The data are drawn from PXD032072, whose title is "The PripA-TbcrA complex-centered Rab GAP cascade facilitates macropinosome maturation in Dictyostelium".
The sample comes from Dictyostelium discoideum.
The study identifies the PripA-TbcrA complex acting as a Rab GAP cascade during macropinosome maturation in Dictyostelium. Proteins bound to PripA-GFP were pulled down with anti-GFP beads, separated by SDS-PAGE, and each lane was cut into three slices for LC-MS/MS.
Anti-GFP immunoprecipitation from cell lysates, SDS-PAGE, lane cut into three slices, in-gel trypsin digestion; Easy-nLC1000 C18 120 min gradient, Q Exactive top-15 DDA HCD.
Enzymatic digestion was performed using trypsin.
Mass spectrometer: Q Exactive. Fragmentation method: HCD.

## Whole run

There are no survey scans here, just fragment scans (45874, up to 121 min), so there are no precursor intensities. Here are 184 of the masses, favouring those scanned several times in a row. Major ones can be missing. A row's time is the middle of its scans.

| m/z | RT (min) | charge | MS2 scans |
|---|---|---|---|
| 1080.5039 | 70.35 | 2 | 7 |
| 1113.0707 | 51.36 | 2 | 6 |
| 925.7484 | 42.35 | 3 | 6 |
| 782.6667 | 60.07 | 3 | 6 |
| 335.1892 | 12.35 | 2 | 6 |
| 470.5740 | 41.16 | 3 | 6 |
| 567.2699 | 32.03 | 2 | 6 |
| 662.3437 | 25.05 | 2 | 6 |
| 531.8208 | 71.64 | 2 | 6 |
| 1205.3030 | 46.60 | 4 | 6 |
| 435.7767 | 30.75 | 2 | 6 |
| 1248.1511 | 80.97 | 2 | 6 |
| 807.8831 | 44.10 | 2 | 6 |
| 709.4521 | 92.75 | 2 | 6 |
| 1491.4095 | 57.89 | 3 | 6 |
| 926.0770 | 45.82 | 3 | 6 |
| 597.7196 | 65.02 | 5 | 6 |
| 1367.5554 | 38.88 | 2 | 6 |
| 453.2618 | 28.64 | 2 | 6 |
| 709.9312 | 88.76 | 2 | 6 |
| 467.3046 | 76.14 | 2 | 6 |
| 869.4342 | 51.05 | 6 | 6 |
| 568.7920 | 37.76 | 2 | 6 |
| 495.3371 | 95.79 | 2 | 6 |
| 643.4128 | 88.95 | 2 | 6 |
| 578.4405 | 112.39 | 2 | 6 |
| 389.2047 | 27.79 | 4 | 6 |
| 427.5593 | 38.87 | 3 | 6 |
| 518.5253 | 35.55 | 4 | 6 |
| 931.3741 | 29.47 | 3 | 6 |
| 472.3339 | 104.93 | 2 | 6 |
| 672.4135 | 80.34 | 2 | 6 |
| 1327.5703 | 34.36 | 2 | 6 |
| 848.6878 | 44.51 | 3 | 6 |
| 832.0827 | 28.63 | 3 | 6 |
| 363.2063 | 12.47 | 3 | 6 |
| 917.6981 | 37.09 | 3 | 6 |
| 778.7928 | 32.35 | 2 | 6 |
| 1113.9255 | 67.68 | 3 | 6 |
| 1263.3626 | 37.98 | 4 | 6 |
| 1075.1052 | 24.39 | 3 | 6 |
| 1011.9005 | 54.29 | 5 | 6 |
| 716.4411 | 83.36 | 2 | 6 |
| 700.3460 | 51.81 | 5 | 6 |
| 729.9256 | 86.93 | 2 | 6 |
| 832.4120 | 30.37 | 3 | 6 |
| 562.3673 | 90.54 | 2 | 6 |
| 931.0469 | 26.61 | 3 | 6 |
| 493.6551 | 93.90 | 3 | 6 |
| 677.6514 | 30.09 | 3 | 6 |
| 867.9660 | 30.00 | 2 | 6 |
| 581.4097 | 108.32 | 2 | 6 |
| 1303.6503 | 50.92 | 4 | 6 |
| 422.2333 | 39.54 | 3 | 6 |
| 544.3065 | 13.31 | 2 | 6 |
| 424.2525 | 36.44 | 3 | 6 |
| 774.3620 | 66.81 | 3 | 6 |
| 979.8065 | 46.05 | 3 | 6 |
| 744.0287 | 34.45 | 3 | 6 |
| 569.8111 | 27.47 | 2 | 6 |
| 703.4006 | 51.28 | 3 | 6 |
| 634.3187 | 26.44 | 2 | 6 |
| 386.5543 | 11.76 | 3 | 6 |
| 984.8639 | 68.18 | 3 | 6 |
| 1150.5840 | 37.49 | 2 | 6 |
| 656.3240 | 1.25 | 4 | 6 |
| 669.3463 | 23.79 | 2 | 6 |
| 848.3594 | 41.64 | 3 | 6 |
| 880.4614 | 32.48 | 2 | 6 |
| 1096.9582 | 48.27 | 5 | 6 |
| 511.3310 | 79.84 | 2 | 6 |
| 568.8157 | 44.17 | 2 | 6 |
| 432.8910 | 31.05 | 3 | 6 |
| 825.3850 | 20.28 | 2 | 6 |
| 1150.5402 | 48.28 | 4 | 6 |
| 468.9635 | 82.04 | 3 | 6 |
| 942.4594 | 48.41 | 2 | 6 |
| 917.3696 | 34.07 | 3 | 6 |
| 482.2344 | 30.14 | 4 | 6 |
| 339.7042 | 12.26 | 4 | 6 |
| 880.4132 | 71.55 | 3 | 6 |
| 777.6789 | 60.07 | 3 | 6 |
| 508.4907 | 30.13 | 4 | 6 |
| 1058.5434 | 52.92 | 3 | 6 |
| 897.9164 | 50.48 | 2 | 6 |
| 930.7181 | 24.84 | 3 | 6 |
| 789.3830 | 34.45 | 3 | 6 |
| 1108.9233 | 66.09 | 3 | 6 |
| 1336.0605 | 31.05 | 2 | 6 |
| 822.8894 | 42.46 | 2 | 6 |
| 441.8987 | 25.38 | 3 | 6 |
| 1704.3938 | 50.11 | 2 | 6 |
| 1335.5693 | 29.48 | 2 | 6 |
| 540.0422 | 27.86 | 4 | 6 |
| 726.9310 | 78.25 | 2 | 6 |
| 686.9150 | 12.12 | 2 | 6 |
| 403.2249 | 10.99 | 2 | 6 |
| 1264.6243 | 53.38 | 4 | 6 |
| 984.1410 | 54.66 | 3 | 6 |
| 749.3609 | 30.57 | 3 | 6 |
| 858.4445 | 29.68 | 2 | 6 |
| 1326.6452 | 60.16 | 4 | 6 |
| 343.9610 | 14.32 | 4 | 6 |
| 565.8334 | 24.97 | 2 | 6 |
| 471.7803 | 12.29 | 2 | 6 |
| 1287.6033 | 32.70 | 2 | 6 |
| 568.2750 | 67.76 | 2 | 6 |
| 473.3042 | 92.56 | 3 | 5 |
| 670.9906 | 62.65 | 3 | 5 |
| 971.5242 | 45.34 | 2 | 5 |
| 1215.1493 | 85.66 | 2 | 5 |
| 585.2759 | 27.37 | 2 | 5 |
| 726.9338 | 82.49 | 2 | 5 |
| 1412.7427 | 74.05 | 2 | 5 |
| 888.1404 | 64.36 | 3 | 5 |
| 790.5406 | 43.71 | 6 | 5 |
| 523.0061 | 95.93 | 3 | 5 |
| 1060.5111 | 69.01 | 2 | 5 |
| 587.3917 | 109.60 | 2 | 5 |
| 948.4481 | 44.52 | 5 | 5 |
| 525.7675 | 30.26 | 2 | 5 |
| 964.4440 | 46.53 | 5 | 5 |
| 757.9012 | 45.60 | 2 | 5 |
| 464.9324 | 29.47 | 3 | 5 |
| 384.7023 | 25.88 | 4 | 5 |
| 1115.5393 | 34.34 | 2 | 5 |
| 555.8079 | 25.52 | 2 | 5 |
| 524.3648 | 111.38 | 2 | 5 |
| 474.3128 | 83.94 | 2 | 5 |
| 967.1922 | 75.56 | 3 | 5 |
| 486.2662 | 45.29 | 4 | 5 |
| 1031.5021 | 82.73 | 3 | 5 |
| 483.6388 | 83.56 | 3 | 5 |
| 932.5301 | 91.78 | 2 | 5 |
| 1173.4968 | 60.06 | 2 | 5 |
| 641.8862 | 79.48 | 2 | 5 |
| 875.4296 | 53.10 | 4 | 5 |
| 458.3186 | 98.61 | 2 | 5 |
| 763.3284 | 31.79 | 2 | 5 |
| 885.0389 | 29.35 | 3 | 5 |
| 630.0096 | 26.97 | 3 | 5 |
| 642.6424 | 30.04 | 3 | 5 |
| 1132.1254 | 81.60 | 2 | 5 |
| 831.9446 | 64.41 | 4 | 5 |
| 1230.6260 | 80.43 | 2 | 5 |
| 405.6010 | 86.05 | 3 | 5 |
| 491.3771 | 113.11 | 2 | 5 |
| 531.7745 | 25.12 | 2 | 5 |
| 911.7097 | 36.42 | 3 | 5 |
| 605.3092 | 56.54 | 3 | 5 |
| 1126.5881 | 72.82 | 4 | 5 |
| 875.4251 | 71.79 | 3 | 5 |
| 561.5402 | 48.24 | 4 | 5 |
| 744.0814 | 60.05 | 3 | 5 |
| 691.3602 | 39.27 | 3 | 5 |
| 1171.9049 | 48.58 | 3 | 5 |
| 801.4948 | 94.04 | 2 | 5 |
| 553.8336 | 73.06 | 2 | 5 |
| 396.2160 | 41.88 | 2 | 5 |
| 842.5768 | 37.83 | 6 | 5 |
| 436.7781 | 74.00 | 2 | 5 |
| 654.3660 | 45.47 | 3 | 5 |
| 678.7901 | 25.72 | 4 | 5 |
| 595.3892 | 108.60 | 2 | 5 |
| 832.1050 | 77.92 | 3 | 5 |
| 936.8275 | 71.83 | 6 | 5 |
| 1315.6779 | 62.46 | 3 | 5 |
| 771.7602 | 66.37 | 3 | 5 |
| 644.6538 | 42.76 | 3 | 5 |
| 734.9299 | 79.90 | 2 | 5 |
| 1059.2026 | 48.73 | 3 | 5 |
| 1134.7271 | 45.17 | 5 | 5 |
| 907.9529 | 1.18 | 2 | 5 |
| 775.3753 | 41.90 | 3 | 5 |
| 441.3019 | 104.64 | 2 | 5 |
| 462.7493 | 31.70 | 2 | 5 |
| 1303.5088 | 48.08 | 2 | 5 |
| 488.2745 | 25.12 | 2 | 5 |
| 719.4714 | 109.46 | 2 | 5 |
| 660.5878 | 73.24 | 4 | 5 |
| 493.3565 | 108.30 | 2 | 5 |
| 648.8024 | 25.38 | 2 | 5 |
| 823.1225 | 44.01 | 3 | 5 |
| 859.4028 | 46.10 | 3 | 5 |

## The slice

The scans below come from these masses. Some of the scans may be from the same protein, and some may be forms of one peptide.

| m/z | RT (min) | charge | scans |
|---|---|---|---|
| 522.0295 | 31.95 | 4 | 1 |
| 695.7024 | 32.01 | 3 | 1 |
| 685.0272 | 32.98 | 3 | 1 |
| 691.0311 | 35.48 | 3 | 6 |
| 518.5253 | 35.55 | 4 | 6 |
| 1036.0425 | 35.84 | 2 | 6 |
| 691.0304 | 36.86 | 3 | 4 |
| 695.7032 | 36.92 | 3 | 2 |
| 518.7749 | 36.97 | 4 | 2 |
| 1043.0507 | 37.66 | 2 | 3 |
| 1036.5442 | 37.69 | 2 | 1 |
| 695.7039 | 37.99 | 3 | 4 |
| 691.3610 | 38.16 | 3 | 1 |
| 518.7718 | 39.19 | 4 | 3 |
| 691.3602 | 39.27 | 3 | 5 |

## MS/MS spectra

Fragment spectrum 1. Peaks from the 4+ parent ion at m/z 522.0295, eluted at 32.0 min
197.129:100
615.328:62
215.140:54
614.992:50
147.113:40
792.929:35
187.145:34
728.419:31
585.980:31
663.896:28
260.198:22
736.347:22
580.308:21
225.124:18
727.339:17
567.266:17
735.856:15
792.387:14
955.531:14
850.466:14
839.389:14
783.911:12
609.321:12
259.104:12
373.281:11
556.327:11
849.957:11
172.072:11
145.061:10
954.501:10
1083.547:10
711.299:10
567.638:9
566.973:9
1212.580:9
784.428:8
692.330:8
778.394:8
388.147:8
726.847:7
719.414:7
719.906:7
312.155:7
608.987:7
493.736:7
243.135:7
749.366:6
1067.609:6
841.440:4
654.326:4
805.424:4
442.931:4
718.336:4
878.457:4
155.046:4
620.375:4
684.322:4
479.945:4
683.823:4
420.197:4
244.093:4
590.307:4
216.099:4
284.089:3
Assignments: none
Match: not identified

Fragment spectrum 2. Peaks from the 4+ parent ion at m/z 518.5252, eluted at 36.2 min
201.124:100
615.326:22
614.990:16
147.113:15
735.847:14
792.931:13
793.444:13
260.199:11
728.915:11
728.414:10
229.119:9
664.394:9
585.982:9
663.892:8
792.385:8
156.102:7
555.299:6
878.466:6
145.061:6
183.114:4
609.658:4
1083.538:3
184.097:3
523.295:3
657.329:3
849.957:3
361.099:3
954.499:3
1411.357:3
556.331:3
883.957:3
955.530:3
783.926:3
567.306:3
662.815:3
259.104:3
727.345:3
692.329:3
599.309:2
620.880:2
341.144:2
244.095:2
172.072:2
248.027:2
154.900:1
Assignments: 147.113 [y1]; 260.199 [y2]; 556.331 [y9++]; 663.892 [y11++]; 728.414 [y12++]; 792.931 [y13++]; 849.957 [y14++]; 878.466 [y15++]; 585.982 [y15+++]; 614.990 [y16+++]; 229.119 [b2]; 783.926 [y13-H2O++]; 662.815 [b12-H2O++]; 201.124 [a2]; 145.061 [internal SG]; 172.072 [internal GN]; 244.095 [internal NE]; 259.104 [internal SGN]; 341.144 [internal PEN]; 615.326 [y16+++ iso1]; 664.394 [y11++ iso1]; 728.915 [y12++ iso1]
Match: DLSGNEESKRPENLEILK
Est. probability: 0.99
Other contenders: none in contention
Protein: PH domain-containing protein DDB_G0275795 (DDB_G0275795, Q1ZXL0)

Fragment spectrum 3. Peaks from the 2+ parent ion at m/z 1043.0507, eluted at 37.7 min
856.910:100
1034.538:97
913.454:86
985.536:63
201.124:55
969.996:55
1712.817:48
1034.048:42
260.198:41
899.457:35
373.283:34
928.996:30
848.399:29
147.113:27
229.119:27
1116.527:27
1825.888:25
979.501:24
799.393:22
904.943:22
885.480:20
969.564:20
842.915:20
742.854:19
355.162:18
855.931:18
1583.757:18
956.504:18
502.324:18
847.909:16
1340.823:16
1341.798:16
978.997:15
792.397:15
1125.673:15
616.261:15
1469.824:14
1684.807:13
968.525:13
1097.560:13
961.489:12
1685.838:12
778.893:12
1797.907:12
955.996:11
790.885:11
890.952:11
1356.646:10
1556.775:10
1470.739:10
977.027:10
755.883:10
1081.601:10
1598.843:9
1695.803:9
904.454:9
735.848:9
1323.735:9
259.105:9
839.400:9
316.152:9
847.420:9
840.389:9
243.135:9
Compared with scan 2, the neutral mass is about 14.02 Da heavier. Shared peaks include scan 2's b2, y1 and y2. Shifted by that mass, divided by the ion's charge: that scan's y15++ to 885.480.
Assignments: 147.113 [y1]; 260.198 [y2]; 373.283 [y3]; 502.324 [y4]; 969.564 [y8]; 1125.673 [y9]; 1469.824 [y12]; 885.480 [y15++]; 928.996 [y16++]; 985.536 [y17++]; 229.119 [b2]; 316.152 [b3]; 616.261 [b6]; 1116.527 [b10]; 1356.646 [b12]; 735.848 [b13++]; 1583.757 [b14]; 792.397 [b14++]; 1712.817 [b15]; 856.910 [b15++]; 1825.888 [b16]; 913.454 [b16++]; 969.996 [b17++]; 977.027 [y17-NH3++]; 355.162 [b4-H2O]; 1695.803 [b15-NH3]; 847.909 [b15-H2O++]; 848.399 [b15-NH3++]; 904.454 [b16-H2O++]; 904.943 [b16-NH3++]; 961.489 [b17-NH3++]; 201.124 [a2]; 1797.907 [a16]; 1034.048 [precursor-H2O++]; 1034.538 [precursor-NH3++]; 243.135 [internal LE]; 259.105 [internal SGN]
Match: DLSGNEESKRPE(+14.02)NLEILK
Est. probability: 0.85
Other contenders: none in contention
Protein: PH domain-containing protein DDB_G0275795 (DDB_G0275795, Q1ZXL0)

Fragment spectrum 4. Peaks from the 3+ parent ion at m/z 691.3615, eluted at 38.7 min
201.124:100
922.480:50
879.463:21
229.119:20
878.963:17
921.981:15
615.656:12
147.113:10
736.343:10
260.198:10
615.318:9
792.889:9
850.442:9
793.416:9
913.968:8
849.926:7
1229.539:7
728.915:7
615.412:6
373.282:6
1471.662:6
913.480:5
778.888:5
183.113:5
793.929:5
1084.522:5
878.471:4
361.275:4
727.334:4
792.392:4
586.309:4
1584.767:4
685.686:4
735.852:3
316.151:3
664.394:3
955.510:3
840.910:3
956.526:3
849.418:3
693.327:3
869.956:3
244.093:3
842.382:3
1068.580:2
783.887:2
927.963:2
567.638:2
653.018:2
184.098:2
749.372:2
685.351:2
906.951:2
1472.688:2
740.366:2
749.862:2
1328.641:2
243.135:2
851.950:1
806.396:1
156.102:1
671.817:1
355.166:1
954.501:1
Against scan 2, the neutral mass is about 0.99 Da heavier. Recurring here: scan 2's b2, y1 and y2. Shifted by that mass, divided by the ion's charge: scan 2's y11++ to 664.394, y12++ to 728.915, y13++ to 793.416, y14++ to 850.442, y15++ to 878.963.
Assignments: 147.113 [y1]; 260.198 [y2]; 373.282 [y3]; 615.412 [y5]; 956.526 [y8]; 664.394 [y11++]; 728.915 [y12++]; 793.416 [y13++]; 850.442 [y14++]; 878.963 [y15++]; 586.309 [y15+++]; 922.480 [y16++]; 615.318 [y16+++]; 653.018 [y17+++]; 229.119 [b2]; 316.151 [b3]; 671.817 [b12++]; 906.951 [b16++]; 869.956 [y15-H2O++]; 913.480 [y16-H2O++]; 913.968 [y16-NH3++]; 355.166 [b4-H2O]; 201.124 [a2]; 685.351 [precursor-H2O+++]; 685.686 [precursor-NH3+++]; 243.135 [internal LE]; 244.093 [internal NE]; 615.656 [y16+++ iso1]; 879.463 [y15++ iso1]
Match: DLSGNEESKRPEN(+0.98)LEILK
Est. probability: 0.98
Other contenders: none in contention
Protein: PH domain-containing protein DDB_G0275795 (DDB_G0275795, Q1ZXL0)

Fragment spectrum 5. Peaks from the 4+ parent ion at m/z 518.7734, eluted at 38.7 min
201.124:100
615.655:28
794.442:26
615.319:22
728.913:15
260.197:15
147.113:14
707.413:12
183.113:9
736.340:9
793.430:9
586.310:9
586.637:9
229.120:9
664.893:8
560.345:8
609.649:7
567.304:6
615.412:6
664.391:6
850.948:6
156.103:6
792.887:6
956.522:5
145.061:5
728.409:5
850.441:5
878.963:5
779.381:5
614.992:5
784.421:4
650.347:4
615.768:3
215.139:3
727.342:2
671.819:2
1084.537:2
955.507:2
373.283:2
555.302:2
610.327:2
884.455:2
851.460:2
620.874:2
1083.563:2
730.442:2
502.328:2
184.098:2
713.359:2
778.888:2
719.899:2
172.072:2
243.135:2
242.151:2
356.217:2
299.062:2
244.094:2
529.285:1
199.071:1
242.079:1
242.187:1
Same neutral mass as scan 4, in a different charge state and at about the same time. The peaks in common include that scan's y8, y11++, y12++, y13++, y14++, y15++, y15+++ and y16+++.
Assignments: 147.113 [y1]; 260.197 [y2]; 373.283 [y3]; 502.328 [y4]; 615.412 [y5]; 730.442 [y6]; 956.522 [y8]; 620.874 [y10++]; 664.391 [y11++]; 728.913 [y12++]; 793.430 [y13++]; 529.285 [y13+++]; 850.441 [y14++]; 567.304 [y14+++]; 878.963 [y15++]; 586.310 [y15+++]; 615.319 [y16+++]; 229.120 [b2]; 671.819 [b12++]; 242.187 [y2-H2O]; 719.899 [y12-H2O++]; 784.421 [y13-H2O++]; 201.124 [a2]; 145.061 [internal SG]; 172.072 [internal GN]; 215.139 [internal LE-CO]; 243.135 [internal LE]; 244.094 [internal NE]; 615.655 [y16+++ iso1]; 664.893 [y11++ iso1]; 850.948 [y14++ iso1]
Match: DLSGNEESKRPEN(+0.98)LEILK
Est. probability: 0.99
Other contenders: none in contention
Protein: PH domain-containing protein DDB_G0275795 (DDB_G0275795, Q1ZXL0)

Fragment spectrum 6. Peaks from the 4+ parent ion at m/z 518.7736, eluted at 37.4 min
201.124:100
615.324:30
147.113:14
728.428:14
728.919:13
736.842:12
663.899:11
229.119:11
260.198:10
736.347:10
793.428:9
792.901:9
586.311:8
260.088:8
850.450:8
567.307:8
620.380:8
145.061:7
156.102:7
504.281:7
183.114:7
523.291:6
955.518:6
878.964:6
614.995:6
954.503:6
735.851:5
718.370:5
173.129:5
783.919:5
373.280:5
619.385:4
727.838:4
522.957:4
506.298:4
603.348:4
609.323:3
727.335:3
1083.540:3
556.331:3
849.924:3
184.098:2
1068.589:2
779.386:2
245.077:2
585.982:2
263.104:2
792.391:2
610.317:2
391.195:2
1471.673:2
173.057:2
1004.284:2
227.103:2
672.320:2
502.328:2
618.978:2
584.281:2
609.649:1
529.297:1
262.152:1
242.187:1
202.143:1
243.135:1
The same precursor as scan 5. A modification may sit on another residue here, which would move the fragments between the two sites. The peaks in common include scan 5's y2, y3, y4, y14++, y14+++, y15++, y15+++ and y16+++.
Assignments: 147.113 [y1]; 260.198 [y2]; 373.280 [y3]; 502.328 [y4]; 556.331 [y9++]; 620.380 [y10++]; 663.899 [y11++]; 728.428 [y12++]; 850.450 [y14++]; 567.307 [y14+++]; 878.964 [y15++]; 586.311 [y15+++]; 615.324 [y16+++]; 229.119 [b2]; 672.320 [b12++]; 242.187 [y2-H2O]; 783.919 [y13-H2O++]; 201.124 [a2]; 145.061 [internal SG]; 173.057 [internal GN(+0.98)]; 227.103 [internal PE]; 243.135 [internal LE]; 245.077 [internal N(+0.98)E]; 260.088 [internal SGN(+0.98)]
Match: DLSGN(+0.98)EESKRPENLEILK
Est. probability: 0.65
Other contenders: none in contention
Protein: PH domain-containing protein DDB_G0275795 (DDB_G0275795, Q1ZXL0), if the peptide is right

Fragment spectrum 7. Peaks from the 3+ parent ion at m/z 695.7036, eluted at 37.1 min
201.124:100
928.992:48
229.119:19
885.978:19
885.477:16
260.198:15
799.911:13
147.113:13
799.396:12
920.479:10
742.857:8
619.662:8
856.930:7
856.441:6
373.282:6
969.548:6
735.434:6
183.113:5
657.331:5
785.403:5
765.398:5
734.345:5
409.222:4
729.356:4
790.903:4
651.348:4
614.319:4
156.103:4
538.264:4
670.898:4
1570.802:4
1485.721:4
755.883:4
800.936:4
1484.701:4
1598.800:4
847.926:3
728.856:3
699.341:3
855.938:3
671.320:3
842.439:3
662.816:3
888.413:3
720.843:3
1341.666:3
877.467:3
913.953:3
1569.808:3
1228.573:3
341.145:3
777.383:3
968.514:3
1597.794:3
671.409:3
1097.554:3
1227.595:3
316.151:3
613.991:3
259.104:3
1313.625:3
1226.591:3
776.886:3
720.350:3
Assignments: 147.113 [y1]; 260.198 [y2]; 373.282 [y3]; 670.898 [y11++]; 885.477 [y15++]; 928.992 [y16++]; 619.662 [y16+++]; 229.119 [b2]; 316.151 [b3]; 920.479 [y16-NH3++]; 201.124 [a2]; 259.104 [internal SGN]; 885.978 [y15++ iso1]
Match: DLSGNEESKRPE(+14.02)NLEILK
Est. probability: 0.20
Other contenders: DLSGNEESKRPENLE(+14.02)ILK - 0.15
Too few site-determining ions to place the modification firmly.
Protein: PH domain-containing protein DDB_G0275795 (DDB_G0275795, Q1ZXL0), if the peptide is right

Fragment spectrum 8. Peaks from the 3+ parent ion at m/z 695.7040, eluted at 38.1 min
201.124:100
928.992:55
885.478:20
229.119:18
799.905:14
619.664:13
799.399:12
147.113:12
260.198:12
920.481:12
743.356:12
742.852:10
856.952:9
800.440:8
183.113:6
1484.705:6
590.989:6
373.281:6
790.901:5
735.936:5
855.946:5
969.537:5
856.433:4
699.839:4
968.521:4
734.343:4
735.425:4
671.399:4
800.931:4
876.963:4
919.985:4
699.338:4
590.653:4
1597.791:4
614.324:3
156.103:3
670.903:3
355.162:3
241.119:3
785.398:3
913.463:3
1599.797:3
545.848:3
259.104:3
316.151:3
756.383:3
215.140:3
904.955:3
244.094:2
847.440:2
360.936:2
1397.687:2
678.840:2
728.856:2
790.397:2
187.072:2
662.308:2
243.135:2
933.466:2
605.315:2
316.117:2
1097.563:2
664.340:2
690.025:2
Assignments: 147.113 [y1]; 260.198 [y2]; 373.281 [y3]; 670.903 [y11++]; 735.425 [y12++]; 885.478 [y15++]; 590.653 [y15+++]; 928.992 [y16++]; 619.664 [y16+++]; 229.119 [b2]; 316.151 [b3]; 913.463 [b16++]; 876.963 [y15-NH3++]; 919.985 [y16-H2O++]; 920.481 [y16-NH3++]; 355.162 [b4-H2O]; 201.124 [a2]; 690.025 [precursor-NH3+++]; 215.140 [internal LE-CO]; 241.119 [internal PE(+14.02)]; 243.135 [internal LE]; 244.094 [internal NE]; 259.104 [internal SGN]; 590.989 [y15+++ iso1]; 671.399 [y11++ iso1]
Match: DLSGNEESKRPE(+14.02)NLEILK
Est. probability: 0.15
Other contenders: DLSGNEESKRPENLE(+14.02)ILK - 0.15
Too few site-determining ions to place the modification firmly.
Protein: PH domain-containing protein DDB_G0275795 (DDB_G0275795, Q1ZXL0), if the peptide is right

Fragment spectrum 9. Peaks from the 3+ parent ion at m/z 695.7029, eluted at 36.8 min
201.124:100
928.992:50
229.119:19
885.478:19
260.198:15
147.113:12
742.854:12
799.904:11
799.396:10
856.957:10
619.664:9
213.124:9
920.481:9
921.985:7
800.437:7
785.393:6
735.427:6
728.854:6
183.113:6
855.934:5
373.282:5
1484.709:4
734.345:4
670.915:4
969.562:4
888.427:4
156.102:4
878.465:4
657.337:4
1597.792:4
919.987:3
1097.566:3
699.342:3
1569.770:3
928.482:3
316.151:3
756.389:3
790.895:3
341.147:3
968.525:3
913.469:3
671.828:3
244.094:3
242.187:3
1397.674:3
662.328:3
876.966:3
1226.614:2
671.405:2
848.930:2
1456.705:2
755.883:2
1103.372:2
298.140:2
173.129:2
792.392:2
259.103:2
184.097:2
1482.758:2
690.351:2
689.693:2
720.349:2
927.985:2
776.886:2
Assignments: 147.113 [y1]; 260.198 [y2]; 373.282 [y3]; 969.562 [y8]; 735.427 [y12++]; 856.957 [y14++]; 885.478 [y15++]; 928.992 [y16++]; 619.664 [y16+++]; 229.119 [b2]; 316.151 [b3]; 671.828 [b12++]; 1569.770 [b14]; 785.393 [b14++]; 242.187 [y2-H2O]; 876.966 [y15-NH3++]; 919.987 [y16-H2O++]; 920.481 [y16-NH3++]; 298.140 [b3-H2O]; 201.124 [a2]; 689.693 [precursor-H2O+++]; 244.094 [internal NE]; 259.103 [internal SGN]; 341.147 [internal PEN]
Match: DLSGNEESKRPENLE(+14.02)ILK
Est. probability: 0.50
Other contenders: DLSGNEESKRPE(+14.02)NLEILK - 0.35
Too few site-determining ions to place the modification firmly.
Protein: PH domain-containing protein DDB_G0275795 (DDB_G0275795, Q1ZXL0)

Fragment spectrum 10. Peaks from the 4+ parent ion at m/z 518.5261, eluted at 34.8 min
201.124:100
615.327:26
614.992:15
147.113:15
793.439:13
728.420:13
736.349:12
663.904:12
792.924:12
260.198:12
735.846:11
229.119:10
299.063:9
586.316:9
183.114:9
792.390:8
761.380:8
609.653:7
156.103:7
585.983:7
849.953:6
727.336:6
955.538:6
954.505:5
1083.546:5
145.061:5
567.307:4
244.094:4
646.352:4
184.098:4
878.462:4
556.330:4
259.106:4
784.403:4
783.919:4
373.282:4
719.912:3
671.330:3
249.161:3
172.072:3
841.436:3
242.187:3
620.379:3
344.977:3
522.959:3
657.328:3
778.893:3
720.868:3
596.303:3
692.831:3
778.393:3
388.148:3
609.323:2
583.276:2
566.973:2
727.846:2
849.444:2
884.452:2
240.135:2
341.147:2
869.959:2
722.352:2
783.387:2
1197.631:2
The same precursor as scan 2. Shared peaks include that scan's y9++, y11++, y12++, y13++, y14++, y15++, y15+++ and y16+++.
Assignments: 147.113 [y1]; 260.198 [y2]; 373.282 [y3]; 955.538 [y8]; 556.330 [y9++]; 620.379 [y10++]; 663.904 [y11++]; 728.420 [y12++]; 792.924 [y13++]; 849.953 [y14++]; 566.973 [y14+++]; 878.462 [y15++]; 585.983 [y15+++]; 614.992 [y16+++]; 229.119 [b2]; 242.187 [y2-H2O]; 719.912 [y12-NH3++]; 783.919 [y13-H2O++]; 841.436 [y14-NH3++]; 869.959 [y15-NH3++]; 201.124 [a2]; 145.061 [internal SG]; 172.072 [internal GN]; 244.094 [internal NE]; 259.106 [internal SGN]; 341.147 [internal PEN]; 388.148 [internal SGNE]; 583.276 [internal PENLE]; 567.307 [y14+++ iso1]; 586.316 [y15+++ iso1]; 615.327 [y16+++ iso1]
Match: DLSGNEESKRPENLEILK
Est. probability: 0.99
Other contenders: none in contention
Protein: PH domain-containing protein DDB_G0275795 (DDB_G0275795, Q1ZXL0)

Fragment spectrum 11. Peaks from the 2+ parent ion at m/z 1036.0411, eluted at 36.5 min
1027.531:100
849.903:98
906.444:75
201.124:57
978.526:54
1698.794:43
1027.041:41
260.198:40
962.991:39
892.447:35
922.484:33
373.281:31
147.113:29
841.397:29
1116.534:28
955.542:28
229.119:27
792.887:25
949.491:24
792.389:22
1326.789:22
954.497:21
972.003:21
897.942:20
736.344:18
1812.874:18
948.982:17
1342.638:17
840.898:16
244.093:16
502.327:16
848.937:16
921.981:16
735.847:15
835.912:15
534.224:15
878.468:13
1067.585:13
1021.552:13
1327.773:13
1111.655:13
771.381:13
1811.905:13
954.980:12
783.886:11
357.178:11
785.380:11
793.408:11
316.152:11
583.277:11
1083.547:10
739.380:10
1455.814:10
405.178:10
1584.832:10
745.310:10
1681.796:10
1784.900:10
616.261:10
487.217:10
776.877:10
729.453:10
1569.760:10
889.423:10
Same neutral mass as scan 2, in a different charge state and at about the same time. The peaks in common include scan 2's b2, y1, y2 and y15++.
Assignments: 147.113 [y1]; 260.198 [y2]; 373.281 [y3]; 502.327 [y4]; 729.453 [y6]; 955.542 [y8]; 1111.655 [y9]; 1326.789 [y11]; 1455.814 [y12]; 878.468 [y15++]; 921.981 [y16++]; 978.526 [y17++]; 229.119 [b2]; 316.152 [b3]; 487.217 [b5]; 616.261 [b6]; 745.310 [b7]; 1116.534 [b10]; 1342.638 [b12]; 1569.760 [b14]; 785.380 [b14++]; 1698.794 [b15]; 849.903 [b15++]; 1811.905 [b16]; 906.444 [b16++]; 962.991 [b17++]; 776.877 [b14-NH3++]; 1681.796 [b15-NH3]; 840.898 [b15-H2O++]; 841.397 [b15-NH3++]; 897.942 [b16-NH3++]; 201.124 [a2]; 1027.041 [precursor-H2O++]; 1027.531 [precursor-NH3++]; 244.093 [internal NE]; 357.178 [internal ENL]; 583.277 [internal PENLE]; 922.484 [y16++ iso1]
Match: DLSGNEESKRPENLEILK
Est. probability: 0.99
Other contenders: none in contention
Protein: PH domain-containing protein DDB_G0275795 (DDB_G0275795, Q1ZXL0)

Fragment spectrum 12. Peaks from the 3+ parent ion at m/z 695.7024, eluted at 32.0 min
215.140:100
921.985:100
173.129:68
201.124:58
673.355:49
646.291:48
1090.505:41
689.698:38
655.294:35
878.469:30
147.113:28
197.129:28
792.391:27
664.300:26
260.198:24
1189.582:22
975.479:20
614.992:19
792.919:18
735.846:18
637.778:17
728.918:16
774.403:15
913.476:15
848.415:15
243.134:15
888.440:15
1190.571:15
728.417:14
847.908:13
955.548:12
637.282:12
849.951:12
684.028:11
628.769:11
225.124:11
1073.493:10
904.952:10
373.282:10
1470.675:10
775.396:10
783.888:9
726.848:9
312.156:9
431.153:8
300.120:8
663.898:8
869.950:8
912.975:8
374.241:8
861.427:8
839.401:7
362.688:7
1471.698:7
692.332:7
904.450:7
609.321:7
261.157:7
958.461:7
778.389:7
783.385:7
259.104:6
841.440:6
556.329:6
Assignments: none
Match: unassigned

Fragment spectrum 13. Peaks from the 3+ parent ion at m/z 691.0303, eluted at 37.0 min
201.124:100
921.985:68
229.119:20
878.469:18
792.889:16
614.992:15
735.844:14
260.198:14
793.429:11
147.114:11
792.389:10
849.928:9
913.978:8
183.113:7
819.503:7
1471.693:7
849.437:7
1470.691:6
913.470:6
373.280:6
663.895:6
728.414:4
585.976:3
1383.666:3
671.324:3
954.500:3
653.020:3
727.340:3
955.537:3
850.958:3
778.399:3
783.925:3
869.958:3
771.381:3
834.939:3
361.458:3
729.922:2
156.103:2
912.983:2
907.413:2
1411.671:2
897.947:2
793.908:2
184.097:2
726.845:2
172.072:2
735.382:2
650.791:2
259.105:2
Same neutral mass as scan 11, at another charge and at about the same time. The peaks in common include that scan's b2, y1, y2, y3, y15++ and y16++.
Assignments: 147.114 [y1]; 260.198 [y2]; 373.280 [y3]; 663.895 [y11++]; 728.414 [y12++]; 878.469 [y15++]; 921.985 [y16++]; 614.992 [y16+++]; 229.119 [b2]; 783.925 [y13-H2O++]; 869.958 [y15-NH3++]; 912.983 [y16-H2O++]; 913.470 [y16-NH3++]; 201.124 [a2]; 172.072 [internal GN]; 259.105 [internal SGN]; 913.978 [y16-NH3++ iso1]
Match: DLSGNEESKRPENLEILK
Est. probability: 0.90
Other contenders: none in contention
Protein: PH domain-containing protein DDB_G0275795 (DDB_G0275795, Q1ZXL0)

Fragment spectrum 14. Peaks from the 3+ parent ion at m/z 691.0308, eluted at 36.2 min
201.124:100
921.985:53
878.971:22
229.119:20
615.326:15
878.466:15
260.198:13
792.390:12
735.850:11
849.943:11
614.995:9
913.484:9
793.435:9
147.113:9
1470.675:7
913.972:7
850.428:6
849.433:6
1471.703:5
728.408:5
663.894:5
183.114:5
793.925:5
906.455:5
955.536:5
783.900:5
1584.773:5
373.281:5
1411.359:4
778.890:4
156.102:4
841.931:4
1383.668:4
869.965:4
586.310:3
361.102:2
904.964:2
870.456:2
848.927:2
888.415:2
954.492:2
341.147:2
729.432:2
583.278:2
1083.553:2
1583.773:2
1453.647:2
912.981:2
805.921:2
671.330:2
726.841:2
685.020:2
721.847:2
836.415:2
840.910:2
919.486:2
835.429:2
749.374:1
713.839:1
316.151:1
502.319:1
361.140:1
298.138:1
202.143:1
The same neutral mass as scan 2, at another charge and at about the same time. Recurring here: that scan's b2, y1, y2, y11++, y12++, y14++, y15++ and y16+++.
Assignments: 147.113 [y1]; 260.198 [y2]; 373.281 [y3]; 502.319 [y4]; 955.536 [y8]; 663.894 [y11++]; 728.408 [y12++]; 849.943 [y14++]; 878.466 [y15++]; 921.985 [y16++]; 614.995 [y16+++]; 229.119 [b2]; 316.151 [b3]; 906.455 [b16++]; 869.965 [y15-NH3++]; 912.981 [y16-H2O++]; 913.484 [y16-NH3++]; 298.138 [b3-H2O]; 840.910 [b15-H2O++]; 201.124 [a2]; 685.020 [precursor-H2O+++]; 341.147 [internal PEN]; 615.326 [y16+++ iso1]; 878.971 [y15++ iso1]
Match: DLSGNEESKRPENLEILK
Est. probability: 0.99
Other contenders: none in contention
Protein: PH domain-containing protein DDB_G0275795 (DDB_G0275795, Q1ZXL0)

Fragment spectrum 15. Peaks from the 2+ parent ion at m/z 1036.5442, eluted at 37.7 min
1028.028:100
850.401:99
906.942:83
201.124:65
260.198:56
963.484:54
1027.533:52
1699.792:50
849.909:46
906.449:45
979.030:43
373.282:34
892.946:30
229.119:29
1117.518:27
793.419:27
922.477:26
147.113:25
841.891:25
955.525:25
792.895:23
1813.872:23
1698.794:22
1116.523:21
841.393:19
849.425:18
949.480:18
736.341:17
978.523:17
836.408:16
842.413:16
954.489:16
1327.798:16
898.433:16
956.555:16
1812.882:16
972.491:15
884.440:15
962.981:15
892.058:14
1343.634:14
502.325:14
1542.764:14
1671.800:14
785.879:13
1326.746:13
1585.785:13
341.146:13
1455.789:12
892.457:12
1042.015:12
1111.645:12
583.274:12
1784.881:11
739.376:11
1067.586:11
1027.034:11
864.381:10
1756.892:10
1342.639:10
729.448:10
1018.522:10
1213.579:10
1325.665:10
The same neutral mass as scan 5, at another charge. A modification may sit on another residue here, which would move the fragments between the two sites. Recurring here: scan 5's b2, y1, y2, y3 and y4.
Assignments: 147.113 [y1]; 260.198 [y2]; 373.282 [y3]; 502.325 [y4]; 729.448 [y6]; 1111.645 [y9]; 1455.789 [y12]; 1756.892 [y15]; 922.477 [y16++]; 979.030 [y17++]; 229.119 [b2]; 1117.518 [b10]; 1343.634 [b12]; 785.879 [b14++]; 1699.792 [b15]; 850.401 [b15++]; 1812.882 [b16]; 906.942 [b16++]; 963.484 [b17++]; 841.393 [b15-H2O++]; 841.891 [b15-NH3++]; 898.433 [b16-NH3++]; 954.489 [b17-H2O++]; 201.124 [a2]; 1784.881 [a16]; 1027.533 [precursor-H2O++]; 1028.028 [precursor-NH3++]; 341.146 [internal PEN]; 583.274 [internal PENLE]; 1813.872 [b16 iso1]
Match: DLSGN(+0.98)EESKRPENLEILK
Est. probability: 0.60
Other contenders: none in contention
Protein: PH domain-containing protein DDB_G0275795 (DDB_G0275795, Q1ZXL0), if the peptide is right

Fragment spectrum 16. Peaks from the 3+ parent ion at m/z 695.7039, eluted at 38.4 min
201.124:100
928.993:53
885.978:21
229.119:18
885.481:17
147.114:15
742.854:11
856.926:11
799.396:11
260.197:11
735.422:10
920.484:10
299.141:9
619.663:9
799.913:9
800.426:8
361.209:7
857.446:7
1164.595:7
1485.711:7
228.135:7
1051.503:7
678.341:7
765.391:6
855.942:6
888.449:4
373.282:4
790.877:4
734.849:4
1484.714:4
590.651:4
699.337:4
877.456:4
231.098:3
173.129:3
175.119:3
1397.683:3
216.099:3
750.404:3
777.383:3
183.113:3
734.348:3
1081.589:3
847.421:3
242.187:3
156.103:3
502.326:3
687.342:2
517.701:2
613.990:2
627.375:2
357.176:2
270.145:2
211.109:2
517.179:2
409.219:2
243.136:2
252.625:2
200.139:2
Assignments: 147.114 [y1]; 260.197 [y2]; 373.282 [y3]; 502.326 [y4]; 735.422 [y12++]; 885.481 [y15++]; 590.651 [y15+++]; 928.993 [y16++]; 619.663 [y16+++]; 229.119 [b2]; 242.187 [y2-H2O]; 920.484 [y16-NH3++]; 211.109 [b2-H2O]; 201.124 [a2]; 200.139 [internal NL-CO]; 228.135 [internal NL]; 243.136 [internal LE]; 357.176 [internal NLE]; 885.978 [y15++ iso1]
Match: DLSGNEESKRPE(+14.02)NLEILK
Est. probability: 0.20
Other contenders: DLSGNEE(+14.02)SKRPENLEILK - 0.10
Too few site-determining ions to place the modification firmly.
Protein: PH domain-containing protein DDB_G0275795 (DDB_G0275795, Q1ZXL0), if the peptide is right

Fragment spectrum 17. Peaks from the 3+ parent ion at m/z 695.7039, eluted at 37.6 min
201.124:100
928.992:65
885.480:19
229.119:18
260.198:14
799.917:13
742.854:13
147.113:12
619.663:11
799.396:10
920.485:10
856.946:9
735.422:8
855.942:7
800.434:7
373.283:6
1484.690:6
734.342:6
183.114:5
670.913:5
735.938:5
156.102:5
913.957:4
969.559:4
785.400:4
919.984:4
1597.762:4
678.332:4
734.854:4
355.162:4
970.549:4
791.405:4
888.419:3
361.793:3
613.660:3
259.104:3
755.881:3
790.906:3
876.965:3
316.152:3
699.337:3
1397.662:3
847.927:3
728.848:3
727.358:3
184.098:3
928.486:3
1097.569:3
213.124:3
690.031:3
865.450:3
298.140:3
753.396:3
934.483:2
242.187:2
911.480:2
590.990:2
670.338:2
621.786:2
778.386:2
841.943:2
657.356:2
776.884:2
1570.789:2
Assignments: 147.113 [y1]; 260.198 [y2]; 373.283 [y3]; 969.559 [y8]; 735.422 [y12++]; 885.480 [y15++]; 928.992 [y16++]; 619.663 [y16+++]; 657.356 [y17+++]; 229.119 [b2]; 316.152 [b3]; 242.187 [y2-H2O]; 876.965 [y15-NH3++]; 919.984 [y16-H2O++]; 920.485 [y16-NH3++]; 298.140 [b3-H2O]; 355.162 [b4-H2O]; 201.124 [a2]; 690.031 [precursor-NH3+++]; 259.104 [internal SGN]
Match: DLSGNEESKRPENLE(+14.02)ILK
Est. probability: 0.30
Other contenders: DLSGNEESKRPE(+14.02)NLEILK - 0.10
Too few site-determining ions to place the modification firmly.
Protein: PH domain-containing protein DDB_G0275795 (DDB_G0275795, Q1ZXL0), if the peptide is right

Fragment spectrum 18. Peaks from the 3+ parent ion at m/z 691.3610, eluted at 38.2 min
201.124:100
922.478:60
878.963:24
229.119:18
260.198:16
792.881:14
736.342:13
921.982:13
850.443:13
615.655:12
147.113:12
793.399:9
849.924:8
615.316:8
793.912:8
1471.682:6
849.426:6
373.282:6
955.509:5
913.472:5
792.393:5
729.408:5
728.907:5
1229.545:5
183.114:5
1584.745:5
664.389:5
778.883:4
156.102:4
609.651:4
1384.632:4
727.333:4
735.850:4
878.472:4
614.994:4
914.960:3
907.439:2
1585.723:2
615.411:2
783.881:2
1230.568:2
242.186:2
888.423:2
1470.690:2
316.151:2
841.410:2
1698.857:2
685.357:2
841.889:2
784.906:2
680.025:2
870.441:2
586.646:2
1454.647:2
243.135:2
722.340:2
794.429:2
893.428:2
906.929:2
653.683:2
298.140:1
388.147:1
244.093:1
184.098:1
Same precursor as scan 4. Recurring here: scan 4's y3, y5, y11++, y12++, y14++, y15++, y16++ and y16+++.
Assignments: 147.113 [y1]; 260.198 [y2]; 373.282 [y3]; 615.411 [y5]; 664.389 [y11++]; 728.907 [y12++]; 850.443 [y14++]; 878.963 [y15++]; 922.478 [y16++]; 615.316 [y16+++]; 229.119 [b2]; 316.151 [b3]; 906.929 [b16++]; 242.186 [y2-H2O]; 784.906 [y13-NH3++]; 870.441 [y15-NH3++]; 913.472 [y16-H2O++]; 298.140 [b3-H2O]; 841.889 [b15-NH3++]; 201.124 [a2]; 685.357 [precursor-H2O+++]; 243.135 [internal LE]; 244.093 [internal NE]; 388.147 [internal SGNE]; 615.655 [y16+++ iso1]; 729.408 [y12++ iso1]
Match: DLSGNEESKRPEN(+0.98)LEILK
Est. probability: 0.90
Other contenders: none in contention
Protein: PH domain-containing protein DDB_G0275795 (DDB_G0275795, Q1ZXL0)

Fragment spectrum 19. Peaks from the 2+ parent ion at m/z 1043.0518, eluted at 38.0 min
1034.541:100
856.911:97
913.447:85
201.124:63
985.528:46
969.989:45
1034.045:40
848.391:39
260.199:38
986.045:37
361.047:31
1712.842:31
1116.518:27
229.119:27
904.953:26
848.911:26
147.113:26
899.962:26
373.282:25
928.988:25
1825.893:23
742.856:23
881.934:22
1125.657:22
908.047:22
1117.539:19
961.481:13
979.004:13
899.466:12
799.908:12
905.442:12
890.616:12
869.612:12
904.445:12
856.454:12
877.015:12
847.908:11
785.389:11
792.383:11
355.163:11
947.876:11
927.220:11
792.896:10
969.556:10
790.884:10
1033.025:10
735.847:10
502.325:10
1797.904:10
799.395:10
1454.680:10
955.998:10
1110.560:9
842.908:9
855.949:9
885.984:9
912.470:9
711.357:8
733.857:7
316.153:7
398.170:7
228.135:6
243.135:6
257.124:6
Same precursor as scan 3 and at about the same time. Recurring here: that scan's y1, y2, y3, y4, y8, y9, y16++ and y17++.
Assignments: 147.113 [y1]; 260.199 [y2]; 373.282 [y3]; 502.325 [y4]; 969.556 [y8]; 1125.657 [y9]; 928.988 [y16++]; 985.528 [y17++]; 229.119 [b2]; 316.153 [b3]; 1116.518 [b10]; 735.847 [b13++]; 792.383 [b14++]; 1712.842 [b15]; 856.911 [b15++]; 1825.893 [b16]; 913.447 [b16++]; 969.989 [b17++]; 355.163 [b4-H2O]; 847.908 [b15-H2O++]; 848.391 [b15-NH3++]; 904.445 [b16-H2O++]; 904.953 [b16-NH3++]; 961.481 [b17-NH3++]; 201.124 [a2]; 1797.904 [a16]; 1034.045 [precursor-H2O++]; 1034.541 [precursor-NH3++]; 228.135 [internal NL]; 243.135 [internal LE]
Match: DLSGNEESKRPE(+14.02)NLEILK
Est. probability: 0.85
Other contenders: none in contention
Protein: PH domain-containing protein DDB_G0275795 (DDB_G0275795, Q1ZXL0)

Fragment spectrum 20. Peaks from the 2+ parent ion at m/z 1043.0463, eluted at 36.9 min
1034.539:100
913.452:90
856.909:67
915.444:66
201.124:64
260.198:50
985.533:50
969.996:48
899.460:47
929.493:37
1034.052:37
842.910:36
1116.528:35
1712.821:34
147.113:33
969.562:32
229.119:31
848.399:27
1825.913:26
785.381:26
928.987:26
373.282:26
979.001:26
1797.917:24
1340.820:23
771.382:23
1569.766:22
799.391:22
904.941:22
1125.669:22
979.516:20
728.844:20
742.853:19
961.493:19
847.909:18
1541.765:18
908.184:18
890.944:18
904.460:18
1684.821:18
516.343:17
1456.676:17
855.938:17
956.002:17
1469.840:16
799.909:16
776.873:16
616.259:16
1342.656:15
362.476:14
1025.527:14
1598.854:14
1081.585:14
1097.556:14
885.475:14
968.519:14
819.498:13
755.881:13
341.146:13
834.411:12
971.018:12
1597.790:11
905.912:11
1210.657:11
Same precursor as scan 3. A modification may sit on another residue here, which would move the fragments between the two sites. Shared peaks include scan 3's y2, y3, y8, y9, y12, y15++, y16++ and y17++.
Assignments: 147.113 [y1]; 260.198 [y2]; 373.282 [y3]; 516.343 [y4]; 969.562 [y8]; 1125.669 [y9]; 1469.840 [y12]; 885.475 [y15++]; 928.987 [y16++]; 985.533 [y17++]; 229.119 [b2]; 616.259 [b6]; 1116.528 [b10]; 1456.676 [b13]; 728.844 [b13++]; 1569.766 [b14]; 785.381 [b14++]; 1712.821 [b15]; 856.909 [b15++]; 1825.913 [b16]; 913.452 [b16++]; 969.996 [b17++]; 776.873 [b14-NH3++]; 847.909 [b15-H2O++]; 848.399 [b15-NH3++]; 904.460 [b16-H2O++]; 904.941 [b16-NH3++]; 961.493 [b17-NH3++]; 201.124 [a2]; 1541.765 [a14]; 1684.821 [a15]; 1034.052 [precursor-H2O++]; 1034.539 [precursor-NH3++]; 341.146 [internal PEN]; 929.493 [y16++ iso1]
Match: DLSGNEESKRPENLE(+14.02)ILK
Est. probability: 0.90
Other contenders: none in contention
Protein: PH domain-containing protein DDB_G0275795 (DDB_G0275795, Q1ZXL0)

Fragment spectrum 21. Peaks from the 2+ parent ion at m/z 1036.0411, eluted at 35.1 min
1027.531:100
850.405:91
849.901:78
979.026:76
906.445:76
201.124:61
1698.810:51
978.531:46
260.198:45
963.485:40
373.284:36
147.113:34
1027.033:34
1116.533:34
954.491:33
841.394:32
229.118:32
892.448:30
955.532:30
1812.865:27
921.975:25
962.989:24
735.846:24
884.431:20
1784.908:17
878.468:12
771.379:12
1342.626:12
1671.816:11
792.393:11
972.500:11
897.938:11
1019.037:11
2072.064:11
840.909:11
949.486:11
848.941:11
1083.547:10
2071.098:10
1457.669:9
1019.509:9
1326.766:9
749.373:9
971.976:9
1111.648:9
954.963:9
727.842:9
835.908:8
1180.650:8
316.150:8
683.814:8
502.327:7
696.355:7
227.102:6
Same precursor as scan 11. Recurring here: that scan's y2, y3, y4, y9, y11, y15++, y16++ and y17++.
Assignments: 147.113 [y1]; 260.198 [y2]; 373.284 [y3]; 502.327 [y4]; 1111.648 [y9]; 1326.766 [y11]; 878.468 [y15++]; 921.975 [y16++]; 978.531 [y17++]; 229.118 [b2]; 316.150 [b3]; 1116.533 [b10]; 1342.626 [b12]; 1698.810 [b15]; 849.901 [b15++]; 906.445 [b16++]; 962.989 [b17++]; 840.909 [b15-H2O++]; 841.394 [b15-NH3++]; 897.938 [b16-NH3++]; 201.124 [a2]; 1027.033 [precursor-H2O++]; 1027.531 [precursor-NH3++]; 227.102 [internal PE]; 696.355 [internal PENLEI]; 850.405 [b15++ iso1]; 963.485 [b17++ iso1]; 979.026 [y17++ iso1]
Match: DLSGNEESKRPENLEILK
Est. probability: 0.99
Other contenders: none in contention
Protein: PH domain-containing protein DDB_G0275795 (DDB_G0275795, Q1ZXL0)

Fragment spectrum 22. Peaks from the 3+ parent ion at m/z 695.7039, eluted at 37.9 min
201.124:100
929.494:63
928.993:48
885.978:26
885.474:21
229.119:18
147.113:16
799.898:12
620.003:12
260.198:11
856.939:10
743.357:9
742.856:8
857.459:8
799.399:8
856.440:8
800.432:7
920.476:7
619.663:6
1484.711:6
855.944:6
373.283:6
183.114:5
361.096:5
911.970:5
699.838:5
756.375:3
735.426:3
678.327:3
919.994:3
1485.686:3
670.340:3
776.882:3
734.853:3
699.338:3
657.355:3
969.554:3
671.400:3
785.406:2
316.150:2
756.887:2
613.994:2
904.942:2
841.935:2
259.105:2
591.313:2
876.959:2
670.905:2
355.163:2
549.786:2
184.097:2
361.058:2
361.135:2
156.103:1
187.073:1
Assignments: 147.113 [y1]; 260.198 [y2]; 373.283 [y3]; 969.554 [y8]; 670.905 [y11++]; 735.426 [y12++]; 885.474 [y15++]; 928.993 [y16++]; 619.663 [y16+++]; 657.355 [y17+++]; 229.119 [b2]; 316.150 [b3]; 876.959 [y15-NH3++]; 919.994 [y16-H2O++]; 920.476 [y16-NH3++]; 355.163 [b4-H2O]; 904.942 [b16-NH3++]; 201.124 [a2]; 259.105 [internal SGN]; 620.003 [y16+++ iso1]; 885.978 [y15++ iso1]; 929.494 [y16++ iso1]
Match: DLSGNEESKRPE(+14.02)NLEILK
Est. probability: 0.20
Other contenders: DLSGNEESKRPENLE(+14.02)ILK - 0.15
Too few site-determining ions to place the modification firmly.
Protein: PH domain-containing protein DDB_G0275795 (DDB_G0275795, Q1ZXL0), if the peptide is right

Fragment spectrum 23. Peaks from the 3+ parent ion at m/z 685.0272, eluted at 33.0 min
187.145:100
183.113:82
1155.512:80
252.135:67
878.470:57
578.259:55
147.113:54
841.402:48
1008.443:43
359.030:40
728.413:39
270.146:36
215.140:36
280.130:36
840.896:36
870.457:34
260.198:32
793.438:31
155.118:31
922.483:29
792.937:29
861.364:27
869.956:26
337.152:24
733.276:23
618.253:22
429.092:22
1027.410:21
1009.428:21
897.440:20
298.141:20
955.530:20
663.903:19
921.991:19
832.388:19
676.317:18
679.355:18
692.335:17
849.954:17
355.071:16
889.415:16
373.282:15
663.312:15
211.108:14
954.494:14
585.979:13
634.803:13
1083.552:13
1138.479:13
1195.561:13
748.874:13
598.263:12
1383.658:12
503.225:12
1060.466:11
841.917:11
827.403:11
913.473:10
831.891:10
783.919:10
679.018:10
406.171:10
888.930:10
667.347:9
Relative to scan 11, the neutral mass is about 18.01 Da lighter. Shared peaks include that scan's y1, y2, y3, y15++ and y16++. Shifted by that mass, divided by the ion's charge: scan 11's b2 to 211.108, b3 to 298.141, b15++ to 840.896, b16++ to 897.440.
Assignments: 147.113 [y1]; 260.198 [y2]; 373.282 [y3]; 187.145 [y3++]; 728.413 [y12++]; 792.937 [y13++]; 849.954 [y14++]; 878.470 [y15++]; 585.979 [y15+++]; 921.991 [y16++]; 211.108 [b2]; 298.141 [b3]; 1195.561 [b11]; 840.896 [b15++]; 897.440 [b16++]; 869.956 [y15-NH3++]; 913.473 [y16-NH3++]; 280.130 [b3-H2O]; 337.152 [b4-H2O]; 831.891 [b15-H2O++]; 832.388 [b15-NH3++]; 888.930 [b16-NH3++]; 183.113 [a2]; 270.146 [a3]; 679.018 [precursor-H2O+++]; 679.355 [precursor-NH3+++]; 793.438 [y13++ iso1]; 841.402 [b15++ iso1]; 870.457 [y15-NH3++ iso1]
Match: D(-18.01)LSGNEESKRPENLEILK
Est. probability: 0.90
Other contenders: none in contention
Protein: PH domain-containing protein DDB_G0275795 (DDB_G0275795, Q1ZXL0)

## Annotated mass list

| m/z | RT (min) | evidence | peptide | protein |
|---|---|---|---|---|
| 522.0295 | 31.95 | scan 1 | not assigned | - |
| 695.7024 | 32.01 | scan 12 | not assigned | - |
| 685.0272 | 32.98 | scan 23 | D(-18.01)LSGNEESKRPENLEILK | DDB_G0275795 |
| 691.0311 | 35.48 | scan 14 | DLSGNEESKRPENLEILK | DDB_G0275795 |
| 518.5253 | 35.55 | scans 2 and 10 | DLSGNEESKRPENLEILK | DDB_G0275795 |
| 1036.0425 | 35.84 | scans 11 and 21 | DLSGNEESKRPENLEILK | DDB_G0275795 |
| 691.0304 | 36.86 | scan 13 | DLSGNEESKRPENLEILK | DDB_G0275795 |
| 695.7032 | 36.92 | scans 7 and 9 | DLSGNEESKRPENLE(+14.02)ILK (site uncertain) | DDB_G0275795 |
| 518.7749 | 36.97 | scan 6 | DLSGN(+0.98)EESKRPENLEILK (uncertain) | DDB_G0275795, if the peptide is right |
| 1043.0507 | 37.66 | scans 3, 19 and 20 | DLSGNEESKRPENLE(+14.02)ILK | DDB_G0275795 |
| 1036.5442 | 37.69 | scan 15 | DLSGN(+0.98)EESKRPENLEILK (uncertain) | DDB_G0275795, if the peptide is right |
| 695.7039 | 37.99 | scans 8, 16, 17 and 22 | DLSGNEESKRPENLE(+14.02)ILK (only a guess) | DDB_G0275795, if the peptide is right |
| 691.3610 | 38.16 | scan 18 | DLSGNEESKRPEN(+0.98)LEILK | DDB_G0275795 |
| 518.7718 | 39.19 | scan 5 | DLSGNEESKRPEN(+0.98)LEILK | DDB_G0275795 |
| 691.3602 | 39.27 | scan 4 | DLSGNEESKRPEN(+0.98)LEILK | DDB_G0275795 |